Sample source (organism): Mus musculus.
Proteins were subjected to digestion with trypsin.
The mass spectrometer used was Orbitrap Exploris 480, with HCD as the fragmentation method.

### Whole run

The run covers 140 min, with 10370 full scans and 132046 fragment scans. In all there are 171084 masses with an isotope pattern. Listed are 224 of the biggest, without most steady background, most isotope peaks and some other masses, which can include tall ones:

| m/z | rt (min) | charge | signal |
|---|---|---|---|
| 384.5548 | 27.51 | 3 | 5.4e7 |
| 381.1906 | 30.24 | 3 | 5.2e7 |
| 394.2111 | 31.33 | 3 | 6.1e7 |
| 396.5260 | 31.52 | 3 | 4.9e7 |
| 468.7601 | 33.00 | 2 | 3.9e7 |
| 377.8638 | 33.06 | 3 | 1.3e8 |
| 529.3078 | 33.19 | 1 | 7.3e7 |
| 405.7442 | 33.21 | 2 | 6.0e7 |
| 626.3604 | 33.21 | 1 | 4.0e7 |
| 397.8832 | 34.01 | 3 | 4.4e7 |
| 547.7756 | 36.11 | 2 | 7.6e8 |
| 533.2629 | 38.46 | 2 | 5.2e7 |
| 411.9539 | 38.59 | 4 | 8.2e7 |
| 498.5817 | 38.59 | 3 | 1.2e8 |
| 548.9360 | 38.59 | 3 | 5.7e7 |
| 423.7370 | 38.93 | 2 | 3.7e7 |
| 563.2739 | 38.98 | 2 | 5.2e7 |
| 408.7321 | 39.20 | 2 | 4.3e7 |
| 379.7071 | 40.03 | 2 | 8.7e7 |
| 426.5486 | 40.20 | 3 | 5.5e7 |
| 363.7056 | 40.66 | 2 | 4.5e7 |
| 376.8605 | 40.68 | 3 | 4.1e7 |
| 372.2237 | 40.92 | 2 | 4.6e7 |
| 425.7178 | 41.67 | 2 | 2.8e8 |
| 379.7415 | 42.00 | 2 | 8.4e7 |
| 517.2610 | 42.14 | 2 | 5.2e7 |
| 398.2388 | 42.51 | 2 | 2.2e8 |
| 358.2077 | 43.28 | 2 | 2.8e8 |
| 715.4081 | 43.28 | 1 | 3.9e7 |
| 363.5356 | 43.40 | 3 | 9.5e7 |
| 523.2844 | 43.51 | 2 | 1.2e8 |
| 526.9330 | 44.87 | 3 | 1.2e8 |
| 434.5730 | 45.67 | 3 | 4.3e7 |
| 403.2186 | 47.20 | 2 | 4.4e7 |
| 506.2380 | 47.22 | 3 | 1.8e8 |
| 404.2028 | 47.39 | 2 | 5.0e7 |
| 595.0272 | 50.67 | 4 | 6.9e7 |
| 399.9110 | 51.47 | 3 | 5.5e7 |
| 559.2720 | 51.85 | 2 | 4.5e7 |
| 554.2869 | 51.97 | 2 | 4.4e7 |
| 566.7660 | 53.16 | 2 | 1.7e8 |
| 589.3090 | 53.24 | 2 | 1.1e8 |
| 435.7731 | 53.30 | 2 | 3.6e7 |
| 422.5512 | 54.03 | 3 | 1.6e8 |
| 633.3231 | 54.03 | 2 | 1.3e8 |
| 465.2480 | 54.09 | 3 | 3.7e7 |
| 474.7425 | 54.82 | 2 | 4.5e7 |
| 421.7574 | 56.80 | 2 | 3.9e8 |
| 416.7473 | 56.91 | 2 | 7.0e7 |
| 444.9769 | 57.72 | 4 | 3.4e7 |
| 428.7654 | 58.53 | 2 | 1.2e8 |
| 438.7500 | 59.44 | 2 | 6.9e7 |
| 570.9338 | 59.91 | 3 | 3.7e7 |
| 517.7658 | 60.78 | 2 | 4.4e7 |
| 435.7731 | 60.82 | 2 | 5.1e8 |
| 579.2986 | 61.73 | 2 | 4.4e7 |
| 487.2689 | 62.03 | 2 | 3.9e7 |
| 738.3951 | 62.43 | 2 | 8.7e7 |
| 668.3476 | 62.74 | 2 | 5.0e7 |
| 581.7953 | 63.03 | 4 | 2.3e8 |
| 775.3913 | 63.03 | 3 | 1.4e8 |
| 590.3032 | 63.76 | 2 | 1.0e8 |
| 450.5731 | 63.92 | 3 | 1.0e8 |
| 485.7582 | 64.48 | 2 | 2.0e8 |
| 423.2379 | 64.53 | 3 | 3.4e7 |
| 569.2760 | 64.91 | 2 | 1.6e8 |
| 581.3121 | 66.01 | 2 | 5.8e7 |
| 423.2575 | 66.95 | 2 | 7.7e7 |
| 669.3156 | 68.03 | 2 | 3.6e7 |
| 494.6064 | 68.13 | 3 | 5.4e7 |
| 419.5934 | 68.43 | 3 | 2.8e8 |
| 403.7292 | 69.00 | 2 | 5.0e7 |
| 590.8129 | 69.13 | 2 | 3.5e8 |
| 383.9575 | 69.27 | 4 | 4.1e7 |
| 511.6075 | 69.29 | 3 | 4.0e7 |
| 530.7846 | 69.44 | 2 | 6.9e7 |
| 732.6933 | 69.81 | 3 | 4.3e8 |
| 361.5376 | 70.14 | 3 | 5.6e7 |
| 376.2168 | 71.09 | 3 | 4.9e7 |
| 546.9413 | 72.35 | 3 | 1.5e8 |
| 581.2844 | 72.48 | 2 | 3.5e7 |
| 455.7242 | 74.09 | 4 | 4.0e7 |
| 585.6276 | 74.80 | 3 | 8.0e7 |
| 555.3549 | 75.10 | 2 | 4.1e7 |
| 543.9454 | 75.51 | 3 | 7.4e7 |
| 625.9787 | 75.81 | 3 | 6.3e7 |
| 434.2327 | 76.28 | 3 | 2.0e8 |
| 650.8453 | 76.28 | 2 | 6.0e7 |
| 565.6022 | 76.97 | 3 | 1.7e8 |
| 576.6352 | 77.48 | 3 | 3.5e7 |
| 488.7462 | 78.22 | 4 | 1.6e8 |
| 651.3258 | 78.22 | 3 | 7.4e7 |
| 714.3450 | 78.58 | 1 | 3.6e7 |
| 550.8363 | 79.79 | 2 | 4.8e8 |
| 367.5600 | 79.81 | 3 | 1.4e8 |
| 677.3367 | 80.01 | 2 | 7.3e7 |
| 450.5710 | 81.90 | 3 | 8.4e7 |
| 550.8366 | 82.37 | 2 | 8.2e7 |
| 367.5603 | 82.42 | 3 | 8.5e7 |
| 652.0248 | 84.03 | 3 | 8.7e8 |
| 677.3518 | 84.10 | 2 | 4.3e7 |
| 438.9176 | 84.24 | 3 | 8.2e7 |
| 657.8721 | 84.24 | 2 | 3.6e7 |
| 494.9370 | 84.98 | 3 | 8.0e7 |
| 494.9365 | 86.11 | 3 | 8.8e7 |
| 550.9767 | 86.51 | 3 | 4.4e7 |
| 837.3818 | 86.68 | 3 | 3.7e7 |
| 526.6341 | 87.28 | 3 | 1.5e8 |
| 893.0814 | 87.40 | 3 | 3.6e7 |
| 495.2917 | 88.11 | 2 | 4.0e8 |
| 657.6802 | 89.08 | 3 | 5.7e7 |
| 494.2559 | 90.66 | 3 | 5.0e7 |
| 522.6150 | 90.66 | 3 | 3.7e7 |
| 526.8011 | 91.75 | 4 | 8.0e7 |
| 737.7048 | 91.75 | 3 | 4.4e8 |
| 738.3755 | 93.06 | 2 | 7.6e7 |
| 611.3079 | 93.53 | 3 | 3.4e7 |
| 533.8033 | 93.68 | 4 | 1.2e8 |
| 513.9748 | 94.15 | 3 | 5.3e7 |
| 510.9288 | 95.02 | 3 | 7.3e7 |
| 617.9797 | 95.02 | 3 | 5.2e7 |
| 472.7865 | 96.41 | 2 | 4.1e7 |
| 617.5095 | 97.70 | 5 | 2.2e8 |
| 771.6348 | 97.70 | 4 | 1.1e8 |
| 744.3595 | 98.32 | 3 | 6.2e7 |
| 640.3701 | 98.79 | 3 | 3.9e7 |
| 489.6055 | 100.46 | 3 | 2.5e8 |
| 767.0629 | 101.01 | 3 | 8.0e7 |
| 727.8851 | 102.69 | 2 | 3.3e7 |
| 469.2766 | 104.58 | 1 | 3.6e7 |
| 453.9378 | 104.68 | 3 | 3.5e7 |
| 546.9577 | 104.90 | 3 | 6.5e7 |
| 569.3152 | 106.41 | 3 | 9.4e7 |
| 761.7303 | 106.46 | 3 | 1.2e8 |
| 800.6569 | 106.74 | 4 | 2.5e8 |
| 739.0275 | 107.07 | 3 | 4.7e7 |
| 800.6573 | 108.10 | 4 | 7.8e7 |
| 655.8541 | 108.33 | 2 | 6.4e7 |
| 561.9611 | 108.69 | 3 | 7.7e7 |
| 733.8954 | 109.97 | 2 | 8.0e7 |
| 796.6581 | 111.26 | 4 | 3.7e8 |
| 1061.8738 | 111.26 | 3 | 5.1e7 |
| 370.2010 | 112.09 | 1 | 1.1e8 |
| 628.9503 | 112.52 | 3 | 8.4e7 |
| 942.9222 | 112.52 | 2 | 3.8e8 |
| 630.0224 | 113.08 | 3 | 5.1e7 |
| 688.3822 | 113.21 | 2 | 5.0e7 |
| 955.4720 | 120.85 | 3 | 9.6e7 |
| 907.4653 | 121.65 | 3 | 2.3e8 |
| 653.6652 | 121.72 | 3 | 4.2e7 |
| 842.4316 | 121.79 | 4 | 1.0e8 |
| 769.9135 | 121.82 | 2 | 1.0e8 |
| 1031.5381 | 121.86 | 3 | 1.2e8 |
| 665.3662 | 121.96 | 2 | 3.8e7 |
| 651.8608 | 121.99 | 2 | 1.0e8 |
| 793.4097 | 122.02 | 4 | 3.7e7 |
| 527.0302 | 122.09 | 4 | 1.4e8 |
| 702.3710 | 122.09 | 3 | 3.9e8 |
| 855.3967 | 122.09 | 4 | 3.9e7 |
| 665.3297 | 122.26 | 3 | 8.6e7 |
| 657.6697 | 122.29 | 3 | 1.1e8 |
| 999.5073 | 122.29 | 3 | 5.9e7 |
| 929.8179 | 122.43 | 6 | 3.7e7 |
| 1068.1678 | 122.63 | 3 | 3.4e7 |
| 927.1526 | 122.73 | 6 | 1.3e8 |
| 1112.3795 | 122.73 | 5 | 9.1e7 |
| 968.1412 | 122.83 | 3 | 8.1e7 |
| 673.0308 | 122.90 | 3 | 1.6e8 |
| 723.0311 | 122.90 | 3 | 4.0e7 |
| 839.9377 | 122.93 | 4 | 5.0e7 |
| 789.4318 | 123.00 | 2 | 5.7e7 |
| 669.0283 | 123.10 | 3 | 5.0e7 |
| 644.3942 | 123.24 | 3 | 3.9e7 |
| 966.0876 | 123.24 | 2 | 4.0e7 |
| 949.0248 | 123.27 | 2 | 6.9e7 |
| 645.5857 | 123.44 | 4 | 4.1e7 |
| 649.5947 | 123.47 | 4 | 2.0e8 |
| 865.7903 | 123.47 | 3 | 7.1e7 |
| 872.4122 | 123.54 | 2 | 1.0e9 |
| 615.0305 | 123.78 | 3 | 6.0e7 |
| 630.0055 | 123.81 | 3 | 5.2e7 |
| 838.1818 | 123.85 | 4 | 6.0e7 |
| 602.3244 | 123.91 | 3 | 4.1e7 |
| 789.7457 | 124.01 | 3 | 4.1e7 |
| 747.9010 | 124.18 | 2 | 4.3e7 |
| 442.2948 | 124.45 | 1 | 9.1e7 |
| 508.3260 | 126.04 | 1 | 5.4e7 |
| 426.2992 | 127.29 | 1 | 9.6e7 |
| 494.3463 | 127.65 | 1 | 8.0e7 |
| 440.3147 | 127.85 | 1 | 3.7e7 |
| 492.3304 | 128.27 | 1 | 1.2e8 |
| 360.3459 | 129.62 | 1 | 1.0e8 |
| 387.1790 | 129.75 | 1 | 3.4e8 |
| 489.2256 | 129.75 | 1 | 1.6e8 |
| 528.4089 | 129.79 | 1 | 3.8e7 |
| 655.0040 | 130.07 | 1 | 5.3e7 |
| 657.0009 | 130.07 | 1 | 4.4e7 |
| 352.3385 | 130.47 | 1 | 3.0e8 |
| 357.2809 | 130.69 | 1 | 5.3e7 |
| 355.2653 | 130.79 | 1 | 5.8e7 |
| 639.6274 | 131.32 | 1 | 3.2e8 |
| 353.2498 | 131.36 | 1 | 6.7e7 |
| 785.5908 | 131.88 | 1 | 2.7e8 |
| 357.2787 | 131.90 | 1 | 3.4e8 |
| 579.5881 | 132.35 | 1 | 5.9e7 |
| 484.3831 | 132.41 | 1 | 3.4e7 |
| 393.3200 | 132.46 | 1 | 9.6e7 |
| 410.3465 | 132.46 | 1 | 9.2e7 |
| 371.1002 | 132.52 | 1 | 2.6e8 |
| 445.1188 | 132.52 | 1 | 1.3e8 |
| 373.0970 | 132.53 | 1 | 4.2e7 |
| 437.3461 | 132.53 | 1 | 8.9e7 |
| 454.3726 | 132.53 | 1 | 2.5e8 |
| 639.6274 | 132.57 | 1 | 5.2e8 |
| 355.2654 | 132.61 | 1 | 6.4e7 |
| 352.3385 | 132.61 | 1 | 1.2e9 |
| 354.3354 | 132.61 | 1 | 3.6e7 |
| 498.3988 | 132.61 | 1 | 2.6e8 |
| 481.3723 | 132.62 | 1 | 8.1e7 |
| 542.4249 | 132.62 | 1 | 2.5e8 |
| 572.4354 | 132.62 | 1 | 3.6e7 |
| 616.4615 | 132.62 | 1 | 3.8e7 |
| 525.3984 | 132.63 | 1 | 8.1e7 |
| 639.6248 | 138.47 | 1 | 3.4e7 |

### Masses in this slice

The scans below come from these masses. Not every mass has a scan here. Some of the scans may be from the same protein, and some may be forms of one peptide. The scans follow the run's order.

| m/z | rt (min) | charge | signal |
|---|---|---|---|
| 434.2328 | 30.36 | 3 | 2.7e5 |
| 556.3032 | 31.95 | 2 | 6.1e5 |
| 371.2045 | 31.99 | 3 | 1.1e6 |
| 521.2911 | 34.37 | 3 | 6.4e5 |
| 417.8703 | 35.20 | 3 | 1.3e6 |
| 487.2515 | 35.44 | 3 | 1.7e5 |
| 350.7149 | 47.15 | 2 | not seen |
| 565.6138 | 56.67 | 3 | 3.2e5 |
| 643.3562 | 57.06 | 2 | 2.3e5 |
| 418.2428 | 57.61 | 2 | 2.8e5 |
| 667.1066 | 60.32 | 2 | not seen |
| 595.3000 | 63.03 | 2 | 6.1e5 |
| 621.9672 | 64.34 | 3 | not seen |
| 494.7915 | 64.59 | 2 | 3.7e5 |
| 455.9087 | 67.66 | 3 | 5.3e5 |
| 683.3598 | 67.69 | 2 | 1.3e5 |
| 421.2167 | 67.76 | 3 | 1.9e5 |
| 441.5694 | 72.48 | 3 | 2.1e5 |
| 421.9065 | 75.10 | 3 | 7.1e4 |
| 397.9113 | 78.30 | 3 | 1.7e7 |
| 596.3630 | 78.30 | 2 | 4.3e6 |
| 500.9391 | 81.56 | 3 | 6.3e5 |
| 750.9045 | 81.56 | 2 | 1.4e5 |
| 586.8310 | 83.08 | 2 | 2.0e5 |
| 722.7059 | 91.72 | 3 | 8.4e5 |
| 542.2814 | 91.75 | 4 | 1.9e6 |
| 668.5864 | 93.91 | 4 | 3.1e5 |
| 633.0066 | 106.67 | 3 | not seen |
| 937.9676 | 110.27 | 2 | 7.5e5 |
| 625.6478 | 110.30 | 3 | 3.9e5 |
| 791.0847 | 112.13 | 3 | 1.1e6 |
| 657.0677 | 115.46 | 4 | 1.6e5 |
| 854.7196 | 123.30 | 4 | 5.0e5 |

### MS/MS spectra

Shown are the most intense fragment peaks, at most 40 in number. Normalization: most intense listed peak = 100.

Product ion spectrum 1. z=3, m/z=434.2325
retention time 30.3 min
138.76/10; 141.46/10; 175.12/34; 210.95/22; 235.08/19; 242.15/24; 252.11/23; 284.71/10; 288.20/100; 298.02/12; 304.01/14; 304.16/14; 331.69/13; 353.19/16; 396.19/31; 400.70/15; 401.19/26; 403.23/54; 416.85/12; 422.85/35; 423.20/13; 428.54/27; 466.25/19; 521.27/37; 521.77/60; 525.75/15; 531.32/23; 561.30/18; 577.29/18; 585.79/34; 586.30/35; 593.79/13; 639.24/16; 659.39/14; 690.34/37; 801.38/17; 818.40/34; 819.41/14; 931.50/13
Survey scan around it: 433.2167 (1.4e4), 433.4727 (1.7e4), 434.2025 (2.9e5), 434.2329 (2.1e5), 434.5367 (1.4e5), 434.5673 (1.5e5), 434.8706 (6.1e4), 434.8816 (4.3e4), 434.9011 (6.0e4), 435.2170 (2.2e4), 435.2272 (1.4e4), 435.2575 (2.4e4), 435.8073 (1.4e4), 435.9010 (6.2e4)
Sequences that fit:
1) LQQLQEEKER (confidence 99%)
Fragment ions: y1 175.12; y2 304.16; y4 561.30; y5 690.34; y6 818.40; y7 931.50; y7^2 466.25; b2 242.15; y6-NH3 801.38; y6-H2O^2 400.70; y6-NH3^2 401.19; y8-H2O^2 521.27; y8-NH3^2 521.77; y9-NH3^2 585.79; b3-NH3 353.19; y9-NH3^2 isotope 586.30

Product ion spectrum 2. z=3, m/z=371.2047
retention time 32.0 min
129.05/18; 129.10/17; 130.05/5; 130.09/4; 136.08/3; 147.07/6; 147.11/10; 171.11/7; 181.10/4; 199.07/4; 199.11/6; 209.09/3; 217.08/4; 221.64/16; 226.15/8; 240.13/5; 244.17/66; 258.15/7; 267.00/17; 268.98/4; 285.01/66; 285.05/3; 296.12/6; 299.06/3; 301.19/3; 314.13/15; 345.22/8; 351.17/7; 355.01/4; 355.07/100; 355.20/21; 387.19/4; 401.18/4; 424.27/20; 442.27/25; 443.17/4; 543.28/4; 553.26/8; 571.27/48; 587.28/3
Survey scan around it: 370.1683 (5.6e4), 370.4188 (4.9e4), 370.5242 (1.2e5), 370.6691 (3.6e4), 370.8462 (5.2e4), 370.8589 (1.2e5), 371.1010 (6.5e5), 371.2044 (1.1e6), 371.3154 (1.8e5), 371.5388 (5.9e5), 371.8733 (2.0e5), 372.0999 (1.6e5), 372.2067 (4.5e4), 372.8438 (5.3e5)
Sequences that fit:
1) KEPSEVPTPK (confidence 99%)
Fragment ions: y1 147.11; y2 244.17; y3 345.22; y4 442.27; y4^2 221.64; b2 258.15; b3 355.20; b5 571.27; y1-H2O 129.10; y1-NH3 130.09; y2-H2O 226.15; b2-H2O 240.13; b5-H2O 553.26; internal-EPS-H2O 296.12; internal-EPS 314.13

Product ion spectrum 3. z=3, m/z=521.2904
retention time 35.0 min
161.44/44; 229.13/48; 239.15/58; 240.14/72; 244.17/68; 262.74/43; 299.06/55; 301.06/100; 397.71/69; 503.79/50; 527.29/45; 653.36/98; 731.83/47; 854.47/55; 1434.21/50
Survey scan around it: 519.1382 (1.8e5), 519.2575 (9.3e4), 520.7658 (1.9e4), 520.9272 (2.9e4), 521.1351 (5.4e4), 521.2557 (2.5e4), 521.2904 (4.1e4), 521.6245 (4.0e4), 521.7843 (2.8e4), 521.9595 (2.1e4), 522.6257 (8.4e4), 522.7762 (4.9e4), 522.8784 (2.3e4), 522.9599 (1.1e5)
Sequences that fit:
1) KQPPKEPSEVPTPK (confidence 60%)
Fragment ions: y2 244.17; y8 854.47; y12^2 653.36; b2-H2O 239.15; b2-NH3 240.14

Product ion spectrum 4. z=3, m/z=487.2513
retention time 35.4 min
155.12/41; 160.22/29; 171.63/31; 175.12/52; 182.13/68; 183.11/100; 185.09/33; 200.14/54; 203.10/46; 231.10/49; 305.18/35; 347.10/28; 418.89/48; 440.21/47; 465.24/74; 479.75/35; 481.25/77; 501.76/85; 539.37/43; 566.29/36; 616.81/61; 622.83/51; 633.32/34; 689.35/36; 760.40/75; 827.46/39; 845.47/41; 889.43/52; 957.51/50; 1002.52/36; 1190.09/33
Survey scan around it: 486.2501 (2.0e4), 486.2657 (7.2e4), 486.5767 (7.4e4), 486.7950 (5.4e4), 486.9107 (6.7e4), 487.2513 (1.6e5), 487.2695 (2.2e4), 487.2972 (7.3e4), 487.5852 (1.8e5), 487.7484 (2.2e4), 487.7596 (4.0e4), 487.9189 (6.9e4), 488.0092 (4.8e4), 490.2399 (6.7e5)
Sequences that fit:
1) QVTELEAEREQK (confidence 99%)
Fragment ions: y5 689.35; y6 760.40; y7 889.43; y8 1002.52; y8^2 501.76; y9^2 566.29; y10^2 616.81; b4-H2O 440.21; a2 200.14; p-H2O^3 481.25

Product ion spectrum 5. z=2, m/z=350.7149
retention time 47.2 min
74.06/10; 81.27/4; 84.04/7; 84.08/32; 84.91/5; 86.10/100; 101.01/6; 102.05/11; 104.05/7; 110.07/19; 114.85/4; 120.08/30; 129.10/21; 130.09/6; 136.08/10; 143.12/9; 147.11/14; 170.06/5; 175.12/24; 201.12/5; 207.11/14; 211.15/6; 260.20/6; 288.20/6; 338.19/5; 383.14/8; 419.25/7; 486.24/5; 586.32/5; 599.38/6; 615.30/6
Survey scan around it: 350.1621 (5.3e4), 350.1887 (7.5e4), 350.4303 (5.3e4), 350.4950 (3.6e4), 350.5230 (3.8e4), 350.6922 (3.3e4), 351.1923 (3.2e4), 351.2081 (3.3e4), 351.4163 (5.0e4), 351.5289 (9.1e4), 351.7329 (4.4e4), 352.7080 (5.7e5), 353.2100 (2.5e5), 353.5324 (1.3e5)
Sequences that fit: no peptide assigned

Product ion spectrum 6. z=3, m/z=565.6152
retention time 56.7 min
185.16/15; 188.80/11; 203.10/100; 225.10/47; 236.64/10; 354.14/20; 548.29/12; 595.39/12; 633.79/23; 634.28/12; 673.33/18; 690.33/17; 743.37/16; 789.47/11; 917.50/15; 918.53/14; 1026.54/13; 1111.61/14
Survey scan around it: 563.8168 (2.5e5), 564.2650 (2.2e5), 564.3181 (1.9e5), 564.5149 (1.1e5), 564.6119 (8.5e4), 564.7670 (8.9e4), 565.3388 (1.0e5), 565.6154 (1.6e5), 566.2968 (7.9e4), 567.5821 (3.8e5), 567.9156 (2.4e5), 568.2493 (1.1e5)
Sequences that fit:
1) SHETAAASEREPLLPS (confidence 90%)
Fragment ions: y2 203.10; b2 225.10; b3 354.14; b12^2 633.79; b13^2 690.33

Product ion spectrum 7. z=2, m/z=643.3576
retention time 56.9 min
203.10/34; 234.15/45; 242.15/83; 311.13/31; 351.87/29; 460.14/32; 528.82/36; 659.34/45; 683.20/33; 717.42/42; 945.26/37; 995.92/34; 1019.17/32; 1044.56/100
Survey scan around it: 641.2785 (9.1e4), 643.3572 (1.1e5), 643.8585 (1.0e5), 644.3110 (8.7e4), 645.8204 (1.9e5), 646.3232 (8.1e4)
Sequences that fit:
1) LQAQQELLQSK (confidence 90%)
Fragment ions: y2 234.15; y6 717.42; y9 1044.56; b2 242.15

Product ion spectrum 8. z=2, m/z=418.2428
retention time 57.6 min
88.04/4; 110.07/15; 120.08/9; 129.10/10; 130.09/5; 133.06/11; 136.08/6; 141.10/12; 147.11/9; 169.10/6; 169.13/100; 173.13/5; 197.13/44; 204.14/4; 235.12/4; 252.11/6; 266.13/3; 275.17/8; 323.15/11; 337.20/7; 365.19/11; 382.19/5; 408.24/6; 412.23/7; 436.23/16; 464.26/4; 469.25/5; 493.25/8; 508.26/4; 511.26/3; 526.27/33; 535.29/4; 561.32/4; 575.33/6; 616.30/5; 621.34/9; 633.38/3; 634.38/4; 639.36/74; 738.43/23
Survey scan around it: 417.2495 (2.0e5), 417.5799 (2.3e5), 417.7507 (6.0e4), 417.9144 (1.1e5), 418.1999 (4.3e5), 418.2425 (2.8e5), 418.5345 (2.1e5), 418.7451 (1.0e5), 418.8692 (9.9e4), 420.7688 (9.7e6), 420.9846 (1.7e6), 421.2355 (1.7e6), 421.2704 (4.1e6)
Sequences that fit:
1) PVIGGHAGK (confidence 99%)
Fragment ions: y1 147.11; y2 204.14; y3 275.17; y4 412.23; y5 469.25; y6 526.27; y7 639.36; y8 738.43; b2 197.13; b6 561.32; y1-H2O 129.10; y1-NH3 130.09; a2 169.13; internal-GGH 252.11; internal-GHA 266.13; internal-GGHA 323.15; internal-IGGH 365.19; imm(H) 110.07

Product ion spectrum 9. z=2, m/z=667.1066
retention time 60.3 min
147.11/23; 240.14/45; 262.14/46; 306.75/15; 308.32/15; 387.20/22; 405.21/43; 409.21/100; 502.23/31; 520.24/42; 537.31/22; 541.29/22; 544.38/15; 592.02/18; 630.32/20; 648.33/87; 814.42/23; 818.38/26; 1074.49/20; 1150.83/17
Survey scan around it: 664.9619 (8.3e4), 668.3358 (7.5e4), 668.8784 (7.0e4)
Sequences that fit: no confident match

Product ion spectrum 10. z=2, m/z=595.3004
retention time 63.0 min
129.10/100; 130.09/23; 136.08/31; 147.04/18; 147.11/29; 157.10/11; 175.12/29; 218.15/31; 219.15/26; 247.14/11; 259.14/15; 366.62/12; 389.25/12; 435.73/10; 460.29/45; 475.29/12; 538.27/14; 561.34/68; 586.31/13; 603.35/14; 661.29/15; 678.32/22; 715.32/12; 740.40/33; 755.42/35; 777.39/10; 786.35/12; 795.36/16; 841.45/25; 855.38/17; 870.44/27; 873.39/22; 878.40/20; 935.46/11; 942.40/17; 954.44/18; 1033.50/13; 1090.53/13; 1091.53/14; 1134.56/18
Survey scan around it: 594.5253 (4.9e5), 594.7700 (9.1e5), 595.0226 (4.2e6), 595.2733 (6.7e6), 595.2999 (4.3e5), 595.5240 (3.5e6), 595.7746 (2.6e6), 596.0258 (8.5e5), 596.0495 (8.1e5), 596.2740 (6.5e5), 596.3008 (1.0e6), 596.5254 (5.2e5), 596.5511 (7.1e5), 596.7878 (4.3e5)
Sequences that fit:
1) GGSFTHQASVAK (confidence 99%)
Fragment ions: y1 147.11; y2 218.15; y5 475.29; y6 603.35; y7 740.40; y8 841.45; b7 715.32; b8 786.35; b9 873.39; y1-H2O 129.10; y1-NH3 130.09; b9-H2O 855.38; b10-H2O 954.44

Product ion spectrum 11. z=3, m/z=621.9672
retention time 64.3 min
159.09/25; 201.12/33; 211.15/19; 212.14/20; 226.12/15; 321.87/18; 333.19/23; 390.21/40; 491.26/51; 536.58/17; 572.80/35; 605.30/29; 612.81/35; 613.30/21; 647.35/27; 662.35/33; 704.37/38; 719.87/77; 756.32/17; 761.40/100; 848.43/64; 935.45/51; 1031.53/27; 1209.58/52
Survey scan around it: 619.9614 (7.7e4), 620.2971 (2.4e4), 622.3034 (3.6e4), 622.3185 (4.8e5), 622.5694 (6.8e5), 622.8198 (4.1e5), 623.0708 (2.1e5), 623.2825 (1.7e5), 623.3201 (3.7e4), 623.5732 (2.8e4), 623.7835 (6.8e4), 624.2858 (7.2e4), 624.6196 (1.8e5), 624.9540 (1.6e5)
Sequences that fit:
1) VTITFATDESGNHTGWK (confidence 75%)
Fragment ions: y2 333.19; y3 390.21; y4 491.26; b2 201.12; imm(W) 159.09

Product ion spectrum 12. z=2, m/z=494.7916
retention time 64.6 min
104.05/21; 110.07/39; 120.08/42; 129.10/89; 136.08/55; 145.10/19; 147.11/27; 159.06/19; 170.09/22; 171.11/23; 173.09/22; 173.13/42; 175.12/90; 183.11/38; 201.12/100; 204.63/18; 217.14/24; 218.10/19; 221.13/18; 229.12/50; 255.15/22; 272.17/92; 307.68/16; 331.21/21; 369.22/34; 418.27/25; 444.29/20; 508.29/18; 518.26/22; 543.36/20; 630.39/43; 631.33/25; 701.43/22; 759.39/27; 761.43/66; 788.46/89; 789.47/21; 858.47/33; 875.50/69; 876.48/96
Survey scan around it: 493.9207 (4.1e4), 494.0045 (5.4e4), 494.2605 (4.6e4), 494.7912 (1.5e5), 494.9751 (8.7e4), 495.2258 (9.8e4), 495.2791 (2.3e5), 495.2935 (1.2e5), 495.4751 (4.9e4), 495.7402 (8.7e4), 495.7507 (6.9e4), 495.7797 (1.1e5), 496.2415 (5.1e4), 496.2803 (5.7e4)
Sequences that fit:
1) LSSASVLGVR (confidence 99%)
Fragment ions: y1 175.12; y3 331.21; y4 444.29; y5 543.36; y6 630.39; y7 701.43; y8 788.46; y9 875.50; b2 201.12; y9-NH3 858.47; b2-H2O 183.11; a2 173.13

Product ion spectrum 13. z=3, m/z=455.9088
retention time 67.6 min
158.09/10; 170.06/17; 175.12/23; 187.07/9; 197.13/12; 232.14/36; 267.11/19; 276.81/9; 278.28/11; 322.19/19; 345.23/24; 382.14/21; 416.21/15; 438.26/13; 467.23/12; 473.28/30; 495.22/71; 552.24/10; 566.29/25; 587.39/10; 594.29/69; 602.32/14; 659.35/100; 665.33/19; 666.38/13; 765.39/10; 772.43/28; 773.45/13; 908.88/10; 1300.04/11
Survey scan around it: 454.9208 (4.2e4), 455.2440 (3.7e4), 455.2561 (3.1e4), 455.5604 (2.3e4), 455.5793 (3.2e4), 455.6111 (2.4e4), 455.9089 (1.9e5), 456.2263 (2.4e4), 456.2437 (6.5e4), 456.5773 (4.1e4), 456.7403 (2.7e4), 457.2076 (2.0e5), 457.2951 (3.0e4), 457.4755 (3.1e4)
Sequences that fit:
1) HEDLVLGEQIGR (confidence 99%)
Fragment ions: y1 175.12; y2 232.14; y3 345.23; y4 473.28; y5 602.32; y6 659.35; y7 772.43; b2 267.11; b3 382.14; b4 495.22; b5 594.29; y1-NH3 158.09; a4 467.23; a5 566.29; internal-GE 187.07

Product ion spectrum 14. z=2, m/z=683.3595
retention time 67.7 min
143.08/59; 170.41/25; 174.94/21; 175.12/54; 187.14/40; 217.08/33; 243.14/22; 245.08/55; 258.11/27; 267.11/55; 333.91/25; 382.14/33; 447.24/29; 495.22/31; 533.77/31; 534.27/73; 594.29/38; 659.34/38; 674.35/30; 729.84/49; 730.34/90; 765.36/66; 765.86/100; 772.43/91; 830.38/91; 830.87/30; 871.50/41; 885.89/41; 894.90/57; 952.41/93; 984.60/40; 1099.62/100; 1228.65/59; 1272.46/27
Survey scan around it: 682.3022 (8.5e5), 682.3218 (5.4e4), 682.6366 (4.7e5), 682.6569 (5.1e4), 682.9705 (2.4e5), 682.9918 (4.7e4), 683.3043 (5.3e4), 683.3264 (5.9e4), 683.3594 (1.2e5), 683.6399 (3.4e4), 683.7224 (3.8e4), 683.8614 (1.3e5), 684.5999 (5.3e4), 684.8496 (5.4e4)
The same neutral mass as scan 13, in a different charge state and at about the same time. Shared peaks include that scan's b2, b3, b4, b5, y1, y6 and y7.
Sequences that fit:
1) HEDLVLGEQIGR (confidence 99%)
Fragment ions: y1 175.12; y6 659.34; y7 772.43; y8 871.50; y10 1099.62; y11 1228.65; b2 267.11; b3 382.14; b4 495.22; b5 594.29; p-H2O^2 674.35

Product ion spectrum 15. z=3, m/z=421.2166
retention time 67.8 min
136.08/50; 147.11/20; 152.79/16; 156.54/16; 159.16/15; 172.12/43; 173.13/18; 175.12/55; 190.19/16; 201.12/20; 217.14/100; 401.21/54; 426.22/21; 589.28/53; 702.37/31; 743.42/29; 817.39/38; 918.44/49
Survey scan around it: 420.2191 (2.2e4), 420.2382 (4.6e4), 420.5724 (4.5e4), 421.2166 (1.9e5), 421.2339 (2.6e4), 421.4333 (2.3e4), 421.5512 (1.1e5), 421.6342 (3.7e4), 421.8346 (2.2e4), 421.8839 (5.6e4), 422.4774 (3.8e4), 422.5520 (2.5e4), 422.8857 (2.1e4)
Sequences that fit:
1) MIVTDIYNHR (confidence 99%)
Fragment ions: y1 175.12; y3 426.22; y4 589.28; y5 702.37; y6 817.39; y7 918.44; a2 217.14; internal-VT-CO 173.13; internal-VT 201.12; imm(Y) 136.08

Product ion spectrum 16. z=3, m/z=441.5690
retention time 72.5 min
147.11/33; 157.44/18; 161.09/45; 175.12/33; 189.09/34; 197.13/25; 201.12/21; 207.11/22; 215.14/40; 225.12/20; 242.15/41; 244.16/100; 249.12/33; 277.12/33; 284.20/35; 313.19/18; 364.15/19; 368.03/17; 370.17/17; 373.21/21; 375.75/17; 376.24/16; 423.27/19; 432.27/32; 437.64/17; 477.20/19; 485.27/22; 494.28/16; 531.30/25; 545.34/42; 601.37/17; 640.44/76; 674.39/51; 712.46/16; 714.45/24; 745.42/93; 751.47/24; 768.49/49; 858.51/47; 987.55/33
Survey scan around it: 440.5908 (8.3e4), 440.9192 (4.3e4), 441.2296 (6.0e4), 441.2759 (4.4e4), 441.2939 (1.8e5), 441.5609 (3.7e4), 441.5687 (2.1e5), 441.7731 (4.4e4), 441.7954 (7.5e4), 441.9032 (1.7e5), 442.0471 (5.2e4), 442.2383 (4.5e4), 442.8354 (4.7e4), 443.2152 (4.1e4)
Sequences that fit:
1) TSFEIAELKER (confidence 99%)
Fragment ions: y1 175.12; y4 545.34; y5 674.39; y6 745.42; y6^2 373.21; y7 858.51; y8 987.55; y8^2 494.28; b2 189.09; y8-H2O^2 485.27; a2 161.09; internal-SFE 364.15

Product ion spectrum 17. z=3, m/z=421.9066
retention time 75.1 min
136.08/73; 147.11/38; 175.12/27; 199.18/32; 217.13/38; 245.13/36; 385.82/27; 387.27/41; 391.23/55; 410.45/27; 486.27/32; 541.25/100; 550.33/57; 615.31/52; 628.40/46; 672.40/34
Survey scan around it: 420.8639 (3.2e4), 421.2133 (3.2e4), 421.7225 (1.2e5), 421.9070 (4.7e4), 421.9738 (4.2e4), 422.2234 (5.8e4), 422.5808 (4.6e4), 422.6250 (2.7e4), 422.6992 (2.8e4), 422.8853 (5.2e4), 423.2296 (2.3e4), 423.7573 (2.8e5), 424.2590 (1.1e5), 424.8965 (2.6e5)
Sequences that fit:
1) ERSLEVYLVR (confidence 99%)
Fragment ions: y1 175.12; y3 387.27; y4 550.33; b4 486.27; b5 615.31; imm(Y) 136.08

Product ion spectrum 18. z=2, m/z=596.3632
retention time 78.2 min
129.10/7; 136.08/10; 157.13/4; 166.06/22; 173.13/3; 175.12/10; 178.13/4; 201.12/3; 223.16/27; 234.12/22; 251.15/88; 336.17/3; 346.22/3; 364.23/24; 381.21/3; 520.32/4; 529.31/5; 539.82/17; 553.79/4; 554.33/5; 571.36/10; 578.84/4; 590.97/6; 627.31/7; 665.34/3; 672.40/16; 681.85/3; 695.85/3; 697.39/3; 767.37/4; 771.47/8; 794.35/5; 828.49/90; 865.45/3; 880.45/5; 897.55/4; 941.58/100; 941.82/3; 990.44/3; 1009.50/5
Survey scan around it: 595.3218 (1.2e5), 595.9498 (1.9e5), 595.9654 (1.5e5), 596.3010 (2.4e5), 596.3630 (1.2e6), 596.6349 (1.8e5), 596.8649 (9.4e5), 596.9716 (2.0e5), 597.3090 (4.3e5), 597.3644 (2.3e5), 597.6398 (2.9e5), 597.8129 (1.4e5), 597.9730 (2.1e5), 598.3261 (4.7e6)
Sequences that fit:
1) LHLGVTPSVLR (confidence 99%)
Fragment ions: y1 175.12; y5 571.36; y6 672.40; y7 771.47; y8 828.49; y9 941.58; y10^2 539.82; b2 251.15; b3 364.23; b5 520.32; y5-NH3 554.33; b3-H2O 346.22; a2 223.16; internal-VT-CO 173.13; internal-VT 201.12

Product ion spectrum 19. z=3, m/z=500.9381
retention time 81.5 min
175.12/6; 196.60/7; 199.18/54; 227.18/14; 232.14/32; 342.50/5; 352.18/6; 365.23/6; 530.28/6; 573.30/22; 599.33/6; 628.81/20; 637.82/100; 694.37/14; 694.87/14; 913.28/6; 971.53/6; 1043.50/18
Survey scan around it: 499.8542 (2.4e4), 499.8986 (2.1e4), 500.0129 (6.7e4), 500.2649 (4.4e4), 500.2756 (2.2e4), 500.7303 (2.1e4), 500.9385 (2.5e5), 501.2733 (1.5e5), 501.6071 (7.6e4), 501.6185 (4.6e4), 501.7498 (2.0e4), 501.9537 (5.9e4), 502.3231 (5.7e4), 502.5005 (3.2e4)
Sequences that fit:
1) LIESAEELIRDGR (confidence 99%)
Fragment ions: y1 175.12; y2 232.14; y6^2 365.23; y10^2 573.30; y11^2 637.82; y12^2 694.37; b2 227.18; y5-NH3 599.33; y11-H2O^2 628.81; a2 199.18; y12^2 isotope 694.87

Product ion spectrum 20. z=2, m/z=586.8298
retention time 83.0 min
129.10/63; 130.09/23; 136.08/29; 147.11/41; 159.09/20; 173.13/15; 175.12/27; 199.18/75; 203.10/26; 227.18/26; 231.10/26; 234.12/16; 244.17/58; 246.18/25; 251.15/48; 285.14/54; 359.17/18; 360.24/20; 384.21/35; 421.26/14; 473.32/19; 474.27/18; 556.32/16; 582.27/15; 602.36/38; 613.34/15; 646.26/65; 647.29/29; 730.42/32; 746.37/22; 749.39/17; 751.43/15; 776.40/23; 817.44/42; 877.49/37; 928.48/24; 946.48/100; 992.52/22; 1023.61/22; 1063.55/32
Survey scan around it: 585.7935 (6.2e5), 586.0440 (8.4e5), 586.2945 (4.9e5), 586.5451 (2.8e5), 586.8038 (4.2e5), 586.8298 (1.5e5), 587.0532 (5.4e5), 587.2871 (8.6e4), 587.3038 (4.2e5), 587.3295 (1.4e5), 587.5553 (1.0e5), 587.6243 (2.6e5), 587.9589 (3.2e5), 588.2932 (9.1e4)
Sequences that fit:
1) LIESAEELIR (confidence 90%)
Fragment ions: y1 175.12; y6 730.42; y7 817.44; y8 946.48; b2 227.18; y8-H2O 928.48; a2 199.18

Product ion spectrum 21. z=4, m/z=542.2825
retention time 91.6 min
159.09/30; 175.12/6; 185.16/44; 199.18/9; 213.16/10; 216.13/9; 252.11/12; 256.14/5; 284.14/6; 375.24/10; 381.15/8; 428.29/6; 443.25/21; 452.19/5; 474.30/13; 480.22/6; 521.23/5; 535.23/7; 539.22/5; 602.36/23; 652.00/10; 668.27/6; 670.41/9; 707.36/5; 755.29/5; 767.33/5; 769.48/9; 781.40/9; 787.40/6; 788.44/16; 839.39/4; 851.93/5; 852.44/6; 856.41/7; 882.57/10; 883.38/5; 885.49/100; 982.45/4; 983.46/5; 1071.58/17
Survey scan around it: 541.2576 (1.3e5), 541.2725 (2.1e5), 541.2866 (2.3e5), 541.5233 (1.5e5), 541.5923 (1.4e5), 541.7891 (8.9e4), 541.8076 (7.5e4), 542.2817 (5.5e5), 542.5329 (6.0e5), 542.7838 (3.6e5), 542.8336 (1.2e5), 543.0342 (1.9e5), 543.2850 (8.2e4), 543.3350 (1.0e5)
Sequences that fit:
1) IVGGHEASESKWPWQVSLR (confidence 99%)
Fragment ions: y1 175.12; y3 375.24; y4 474.30; y5 602.36; y6 788.44; y7 885.49; y7^2 443.25; y8 1071.58; y13^2 787.40; y14^2 851.93; y17^3 652.00; b2 213.16; a2 185.16; internal-SK 216.13; internal-GGH 252.11; internal-WP-CO 256.14; internal-WP 284.14; internal-GGHE 381.15; imm(W) 159.09

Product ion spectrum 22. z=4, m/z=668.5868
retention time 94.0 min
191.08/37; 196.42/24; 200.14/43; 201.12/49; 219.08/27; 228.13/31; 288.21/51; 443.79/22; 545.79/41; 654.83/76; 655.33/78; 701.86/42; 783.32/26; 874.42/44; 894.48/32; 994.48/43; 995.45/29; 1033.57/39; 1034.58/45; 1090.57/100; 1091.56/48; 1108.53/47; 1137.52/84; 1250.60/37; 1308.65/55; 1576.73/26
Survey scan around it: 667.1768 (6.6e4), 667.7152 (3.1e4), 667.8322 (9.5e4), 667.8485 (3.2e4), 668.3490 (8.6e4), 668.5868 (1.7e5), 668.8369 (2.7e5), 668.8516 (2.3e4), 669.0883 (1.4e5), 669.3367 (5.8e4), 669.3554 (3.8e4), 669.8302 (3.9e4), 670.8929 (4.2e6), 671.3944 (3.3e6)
Sequences that fit:
1) AAIVHNVDSDDLISMGSNDIDTLKK (confidence 60%)
Fragment ions: y10 1090.57; y10^2 545.79; y12 1308.65; y12^2 654.83; b11 1137.52; b12 1250.60; y16-NH3^2 874.42; y12^2 isotope 655.33

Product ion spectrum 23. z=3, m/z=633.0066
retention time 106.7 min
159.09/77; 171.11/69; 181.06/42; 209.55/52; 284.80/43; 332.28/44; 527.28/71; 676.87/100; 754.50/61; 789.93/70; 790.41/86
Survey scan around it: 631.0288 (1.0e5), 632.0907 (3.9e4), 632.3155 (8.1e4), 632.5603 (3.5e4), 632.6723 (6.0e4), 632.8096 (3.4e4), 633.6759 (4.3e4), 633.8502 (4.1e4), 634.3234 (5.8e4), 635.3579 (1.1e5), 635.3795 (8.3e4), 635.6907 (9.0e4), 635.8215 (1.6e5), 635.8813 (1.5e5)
Sequences that fit:
1) AVFPEGPWEEPLQLRK selected as M+1 (confidence 90%)
Fragment ions: y6 754.50; y11^2 676.87; y13^2 789.93; b2 171.11; imm(W) 159.09

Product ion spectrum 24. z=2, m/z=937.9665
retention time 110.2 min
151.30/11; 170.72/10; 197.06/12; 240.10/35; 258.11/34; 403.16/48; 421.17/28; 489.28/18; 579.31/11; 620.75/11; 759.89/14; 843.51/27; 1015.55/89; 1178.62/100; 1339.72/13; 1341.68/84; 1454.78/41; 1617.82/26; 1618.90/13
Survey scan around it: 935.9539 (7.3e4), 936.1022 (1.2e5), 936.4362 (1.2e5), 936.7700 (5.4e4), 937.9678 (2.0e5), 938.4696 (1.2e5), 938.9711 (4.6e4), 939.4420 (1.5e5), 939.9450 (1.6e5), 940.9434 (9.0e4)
Sequences that fit:
1) EQYLYYGDQLLSLNR (confidence 99%)
Fragment ions: y4 489.28; y7 843.51; y9 1015.55; y10 1178.62; y11 1341.68; y12 1454.78; y13 1617.82; b2 258.11; b3 421.17; b2-H2O 240.10; b3-H2O 403.16

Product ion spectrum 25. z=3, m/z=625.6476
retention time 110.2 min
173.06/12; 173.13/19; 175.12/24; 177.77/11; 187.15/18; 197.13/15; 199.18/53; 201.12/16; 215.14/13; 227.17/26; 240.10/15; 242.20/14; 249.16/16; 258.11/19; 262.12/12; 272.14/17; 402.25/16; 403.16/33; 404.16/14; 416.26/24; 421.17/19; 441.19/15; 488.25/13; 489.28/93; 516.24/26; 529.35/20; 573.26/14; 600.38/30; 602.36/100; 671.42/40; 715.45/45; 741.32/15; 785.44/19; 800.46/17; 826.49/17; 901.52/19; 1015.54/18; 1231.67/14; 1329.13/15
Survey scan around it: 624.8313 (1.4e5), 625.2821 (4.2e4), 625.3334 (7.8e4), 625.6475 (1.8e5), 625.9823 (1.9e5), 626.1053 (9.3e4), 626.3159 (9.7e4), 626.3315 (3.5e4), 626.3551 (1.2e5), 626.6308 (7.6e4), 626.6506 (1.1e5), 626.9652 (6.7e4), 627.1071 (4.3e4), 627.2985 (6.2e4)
Same neutral mass as scan 24, at another charge and at about the same time. Shared peaks include that scan's b2, b3, y4 and y9.
Sequences that fit:
1) EQYLYYGDQLLSLNR (confidence 99%)
Fragment ions: y1 175.12; y3 402.25; y4 489.28; y5 602.36; y6 715.45; y9 1015.54; b2 258.11; b3 421.17; y2-NH3 272.14; y7-NH3 826.49; b2-H2O 240.10; b3-H2O 403.16; b4-H2O 516.24; internal-LS-CO 173.13; internal-LL-CO 199.18; internal-LS 201.12; internal-LL 227.17

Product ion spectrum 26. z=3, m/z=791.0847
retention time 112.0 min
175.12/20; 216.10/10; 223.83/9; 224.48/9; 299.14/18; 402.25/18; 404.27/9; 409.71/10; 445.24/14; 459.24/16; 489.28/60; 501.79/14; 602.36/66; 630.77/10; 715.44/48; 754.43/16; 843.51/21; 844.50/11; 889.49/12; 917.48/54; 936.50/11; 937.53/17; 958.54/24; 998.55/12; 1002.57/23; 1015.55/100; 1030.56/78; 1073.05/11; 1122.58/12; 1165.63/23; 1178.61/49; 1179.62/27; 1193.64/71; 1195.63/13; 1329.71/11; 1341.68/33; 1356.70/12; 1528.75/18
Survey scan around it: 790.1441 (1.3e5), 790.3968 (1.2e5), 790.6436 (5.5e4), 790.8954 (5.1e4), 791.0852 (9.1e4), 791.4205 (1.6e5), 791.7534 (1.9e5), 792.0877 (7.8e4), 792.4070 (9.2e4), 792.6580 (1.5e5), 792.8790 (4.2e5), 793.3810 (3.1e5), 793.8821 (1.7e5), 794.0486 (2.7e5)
Against scan 25, the neutral mass is about 496.31 Da heavier. Shared peaks include scan 25's y1, y3, y4, y5, y6 and y9. Moved by the same mass: scan 25's b2 to 754.43 (b6 here), b3 to 917.48 (b7 here).
Sequences that fit:
1) VQLREQYLYYGDQLLSLNR (confidence 99%)
Fragment ions: y1 175.12; y3 402.25; y4 489.28; y5 602.36; y6 715.44; y7 843.51; y8 958.54; y9 1015.55; y10 1178.61; y11 1341.68; b6 754.43; b7 917.48; b7^2 459.24; b8 1030.56; b9 1193.64; b10 1356.70; b12 1528.75; a7 889.49; a8 1002.57; a9 1165.63

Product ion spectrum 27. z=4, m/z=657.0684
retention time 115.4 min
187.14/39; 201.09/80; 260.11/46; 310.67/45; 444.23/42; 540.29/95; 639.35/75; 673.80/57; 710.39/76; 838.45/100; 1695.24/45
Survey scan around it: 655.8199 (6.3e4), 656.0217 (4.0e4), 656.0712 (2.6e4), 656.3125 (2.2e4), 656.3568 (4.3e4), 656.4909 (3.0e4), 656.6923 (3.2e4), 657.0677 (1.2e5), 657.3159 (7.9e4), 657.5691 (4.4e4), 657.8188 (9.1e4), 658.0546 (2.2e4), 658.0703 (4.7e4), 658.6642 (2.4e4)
Sequences that fit:
1) AESDVERNEWMQALQQAVVEHR (confidence 60%)
Fragment ions: y4 540.29; y5 639.35; y6 710.39; y7 838.45; b2 201.09

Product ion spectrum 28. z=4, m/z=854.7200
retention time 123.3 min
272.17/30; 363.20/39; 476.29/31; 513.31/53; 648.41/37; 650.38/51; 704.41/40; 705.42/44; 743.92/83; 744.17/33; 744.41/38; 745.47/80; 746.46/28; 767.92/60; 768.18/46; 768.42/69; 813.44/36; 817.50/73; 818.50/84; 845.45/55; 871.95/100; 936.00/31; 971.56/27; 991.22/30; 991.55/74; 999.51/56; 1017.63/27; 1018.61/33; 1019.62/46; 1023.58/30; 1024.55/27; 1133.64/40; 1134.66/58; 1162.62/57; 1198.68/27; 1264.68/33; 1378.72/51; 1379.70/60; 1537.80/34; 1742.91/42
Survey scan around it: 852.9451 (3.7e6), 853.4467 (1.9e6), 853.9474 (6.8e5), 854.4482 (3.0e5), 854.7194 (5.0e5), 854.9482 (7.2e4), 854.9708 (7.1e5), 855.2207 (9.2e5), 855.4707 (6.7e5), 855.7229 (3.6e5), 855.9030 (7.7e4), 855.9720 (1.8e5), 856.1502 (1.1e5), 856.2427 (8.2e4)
Sequences that fit:
1) FSIPPPLQLVPEVQKPLYEQLWYHGAIPR (confidence 90%)
Fragment ions: y2 272.17; y5 513.31; y6 650.38; y7 813.44; y8 999.51; y14 1742.91; y14^2 871.95; y15^2 936.00; y19^2 1162.62; y25^3 991.22; y26^3 1023.58; y26^4 767.92; internal-PPLQLV 648.41; y26^4 isotope 768.18; y26^4 2nd isotope 768.42

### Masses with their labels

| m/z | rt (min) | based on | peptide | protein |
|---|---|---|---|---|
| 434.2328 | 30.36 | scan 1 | LQQLQEEKER | Def6 |
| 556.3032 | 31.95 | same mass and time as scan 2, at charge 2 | KEPSEVPTPK | Hmga1 |
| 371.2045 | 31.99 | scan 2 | KEPSEVPTPK | Hmga1 |
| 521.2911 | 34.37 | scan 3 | KQPPKEPSEVPTPK (uncertain) | a variant or close relative of Hmga1, if the peptide is right |
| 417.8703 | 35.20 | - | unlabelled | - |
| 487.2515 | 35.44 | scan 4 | QVTELEAEREQK | Tnip1 |
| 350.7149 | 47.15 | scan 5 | unlabelled | - |
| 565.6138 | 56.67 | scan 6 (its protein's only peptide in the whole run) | SHETAAASEREPLLPS | Slc66a1 (rests on one peptide) |
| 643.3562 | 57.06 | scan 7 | LQAQQELLQSK | Fes |
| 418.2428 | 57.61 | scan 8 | PVIGGHAGK | Mdh2 |
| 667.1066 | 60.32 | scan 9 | unlabelled | - |
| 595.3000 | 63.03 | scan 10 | GGSFTHQASVAK | Tpp1 |
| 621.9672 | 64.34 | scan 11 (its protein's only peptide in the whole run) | VTITFATDESGNHTGWK (uncertain) | Masp2, if the peptide is right (rests on one peptide) |
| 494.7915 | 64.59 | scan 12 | LSSASVLGVR | Arap1 |
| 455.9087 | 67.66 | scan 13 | HEDLVLGEQIGR | Fes |
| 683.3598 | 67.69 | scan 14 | HEDLVLGEQIGR | Fes |
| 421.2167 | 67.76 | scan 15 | MIVTDIYNHR | Usp15 |
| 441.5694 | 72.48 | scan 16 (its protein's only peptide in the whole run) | TSFEIAELKER | Yeats4 (rests on one peptide) |
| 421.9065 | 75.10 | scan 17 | ERSLEVYLVR | Usp15 |
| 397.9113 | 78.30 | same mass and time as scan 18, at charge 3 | LHLGVTPSVLR | Tpp1 |
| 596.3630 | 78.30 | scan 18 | LHLGVTPSVLR | Tpp1 |
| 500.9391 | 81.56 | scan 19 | LIESAEELIRDGR | Dnajc3 |
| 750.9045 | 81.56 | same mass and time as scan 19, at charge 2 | LIESAEELIRDGR | Dnajc3 |
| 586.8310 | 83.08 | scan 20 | LIESAEELIR | Dnajc3 |
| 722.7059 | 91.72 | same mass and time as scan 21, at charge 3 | IVGGHEASESKWPWQVSLR | Tpsb2 |
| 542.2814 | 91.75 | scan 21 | IVGGHEASESKWPWQVSLR | Tpsb2 |
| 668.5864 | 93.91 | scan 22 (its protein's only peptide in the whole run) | AAIVHNVDSDDLISMGSNDIDTLKK (uncertain) | Rnf13, if the peptide is right (rests on one peptide) |
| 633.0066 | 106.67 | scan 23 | AVFPEGPWEEPLQLRK selected as M+1 | Arap1 |
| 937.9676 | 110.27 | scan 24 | EQYLYYGDQLLSLNR | Tpsb2 |
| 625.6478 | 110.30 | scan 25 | EQYLYYGDQLLSLNR | Tpsb2 |
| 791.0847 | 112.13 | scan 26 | VQLREQYLYYGDQLLSLNR | Tpsb2 |
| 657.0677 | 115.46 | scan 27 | AESDVERNEWMQALQQAVVEHR (uncertain) | Arap1, if the peptide is right |
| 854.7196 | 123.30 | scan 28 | FSIPPPLQLVPEVQKPLYEQLWYHGAIPR | Fes |

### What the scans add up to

- Scans 7, 13, 14 and 28: 3 peptides of Tyrosine-protein kinase Fes/Fps (Fes, P16879). These scans cover residues 377-387, 439-467 and 558-569 of its 822 residues.
- Scans 10 and 18: 2 peptides of Tripeptidyl-peptidase 1 (Tpp1, O89023). These scans cover residues 195-205 and 247-258 of its 562 residues.
- Scans 12 and 23: 2 peptides of Arf-GAP with Rho-GAP domain, ANK repeat and PH domain-containing protein 1 (Arap1, Q4LDD4). These scans cover residues 429-438 and 895-910 of its 1452 residues. Scan 27 may belong here too.
- Scans 15 and 17: 2 peptides of Ubiquitin carboxyl-terminal hydrolase 15 (Usp15, Q8R5H1). These scans cover residues 473-482 and 520-529 of its 981 residues.
- Scans 19 and 20: 2 peptides of DnaJ homolog subfamily C member 3 (Dnajc3, Q91YW3). These scans cover residues 271-283 of its 504 residues.
- Scans 21, 24, 25 and 26: 3 peptides of Tryptase beta-2 (Tpsb2, P21845). These scans cover residues 32-50 and 89-107 of its 276 residues.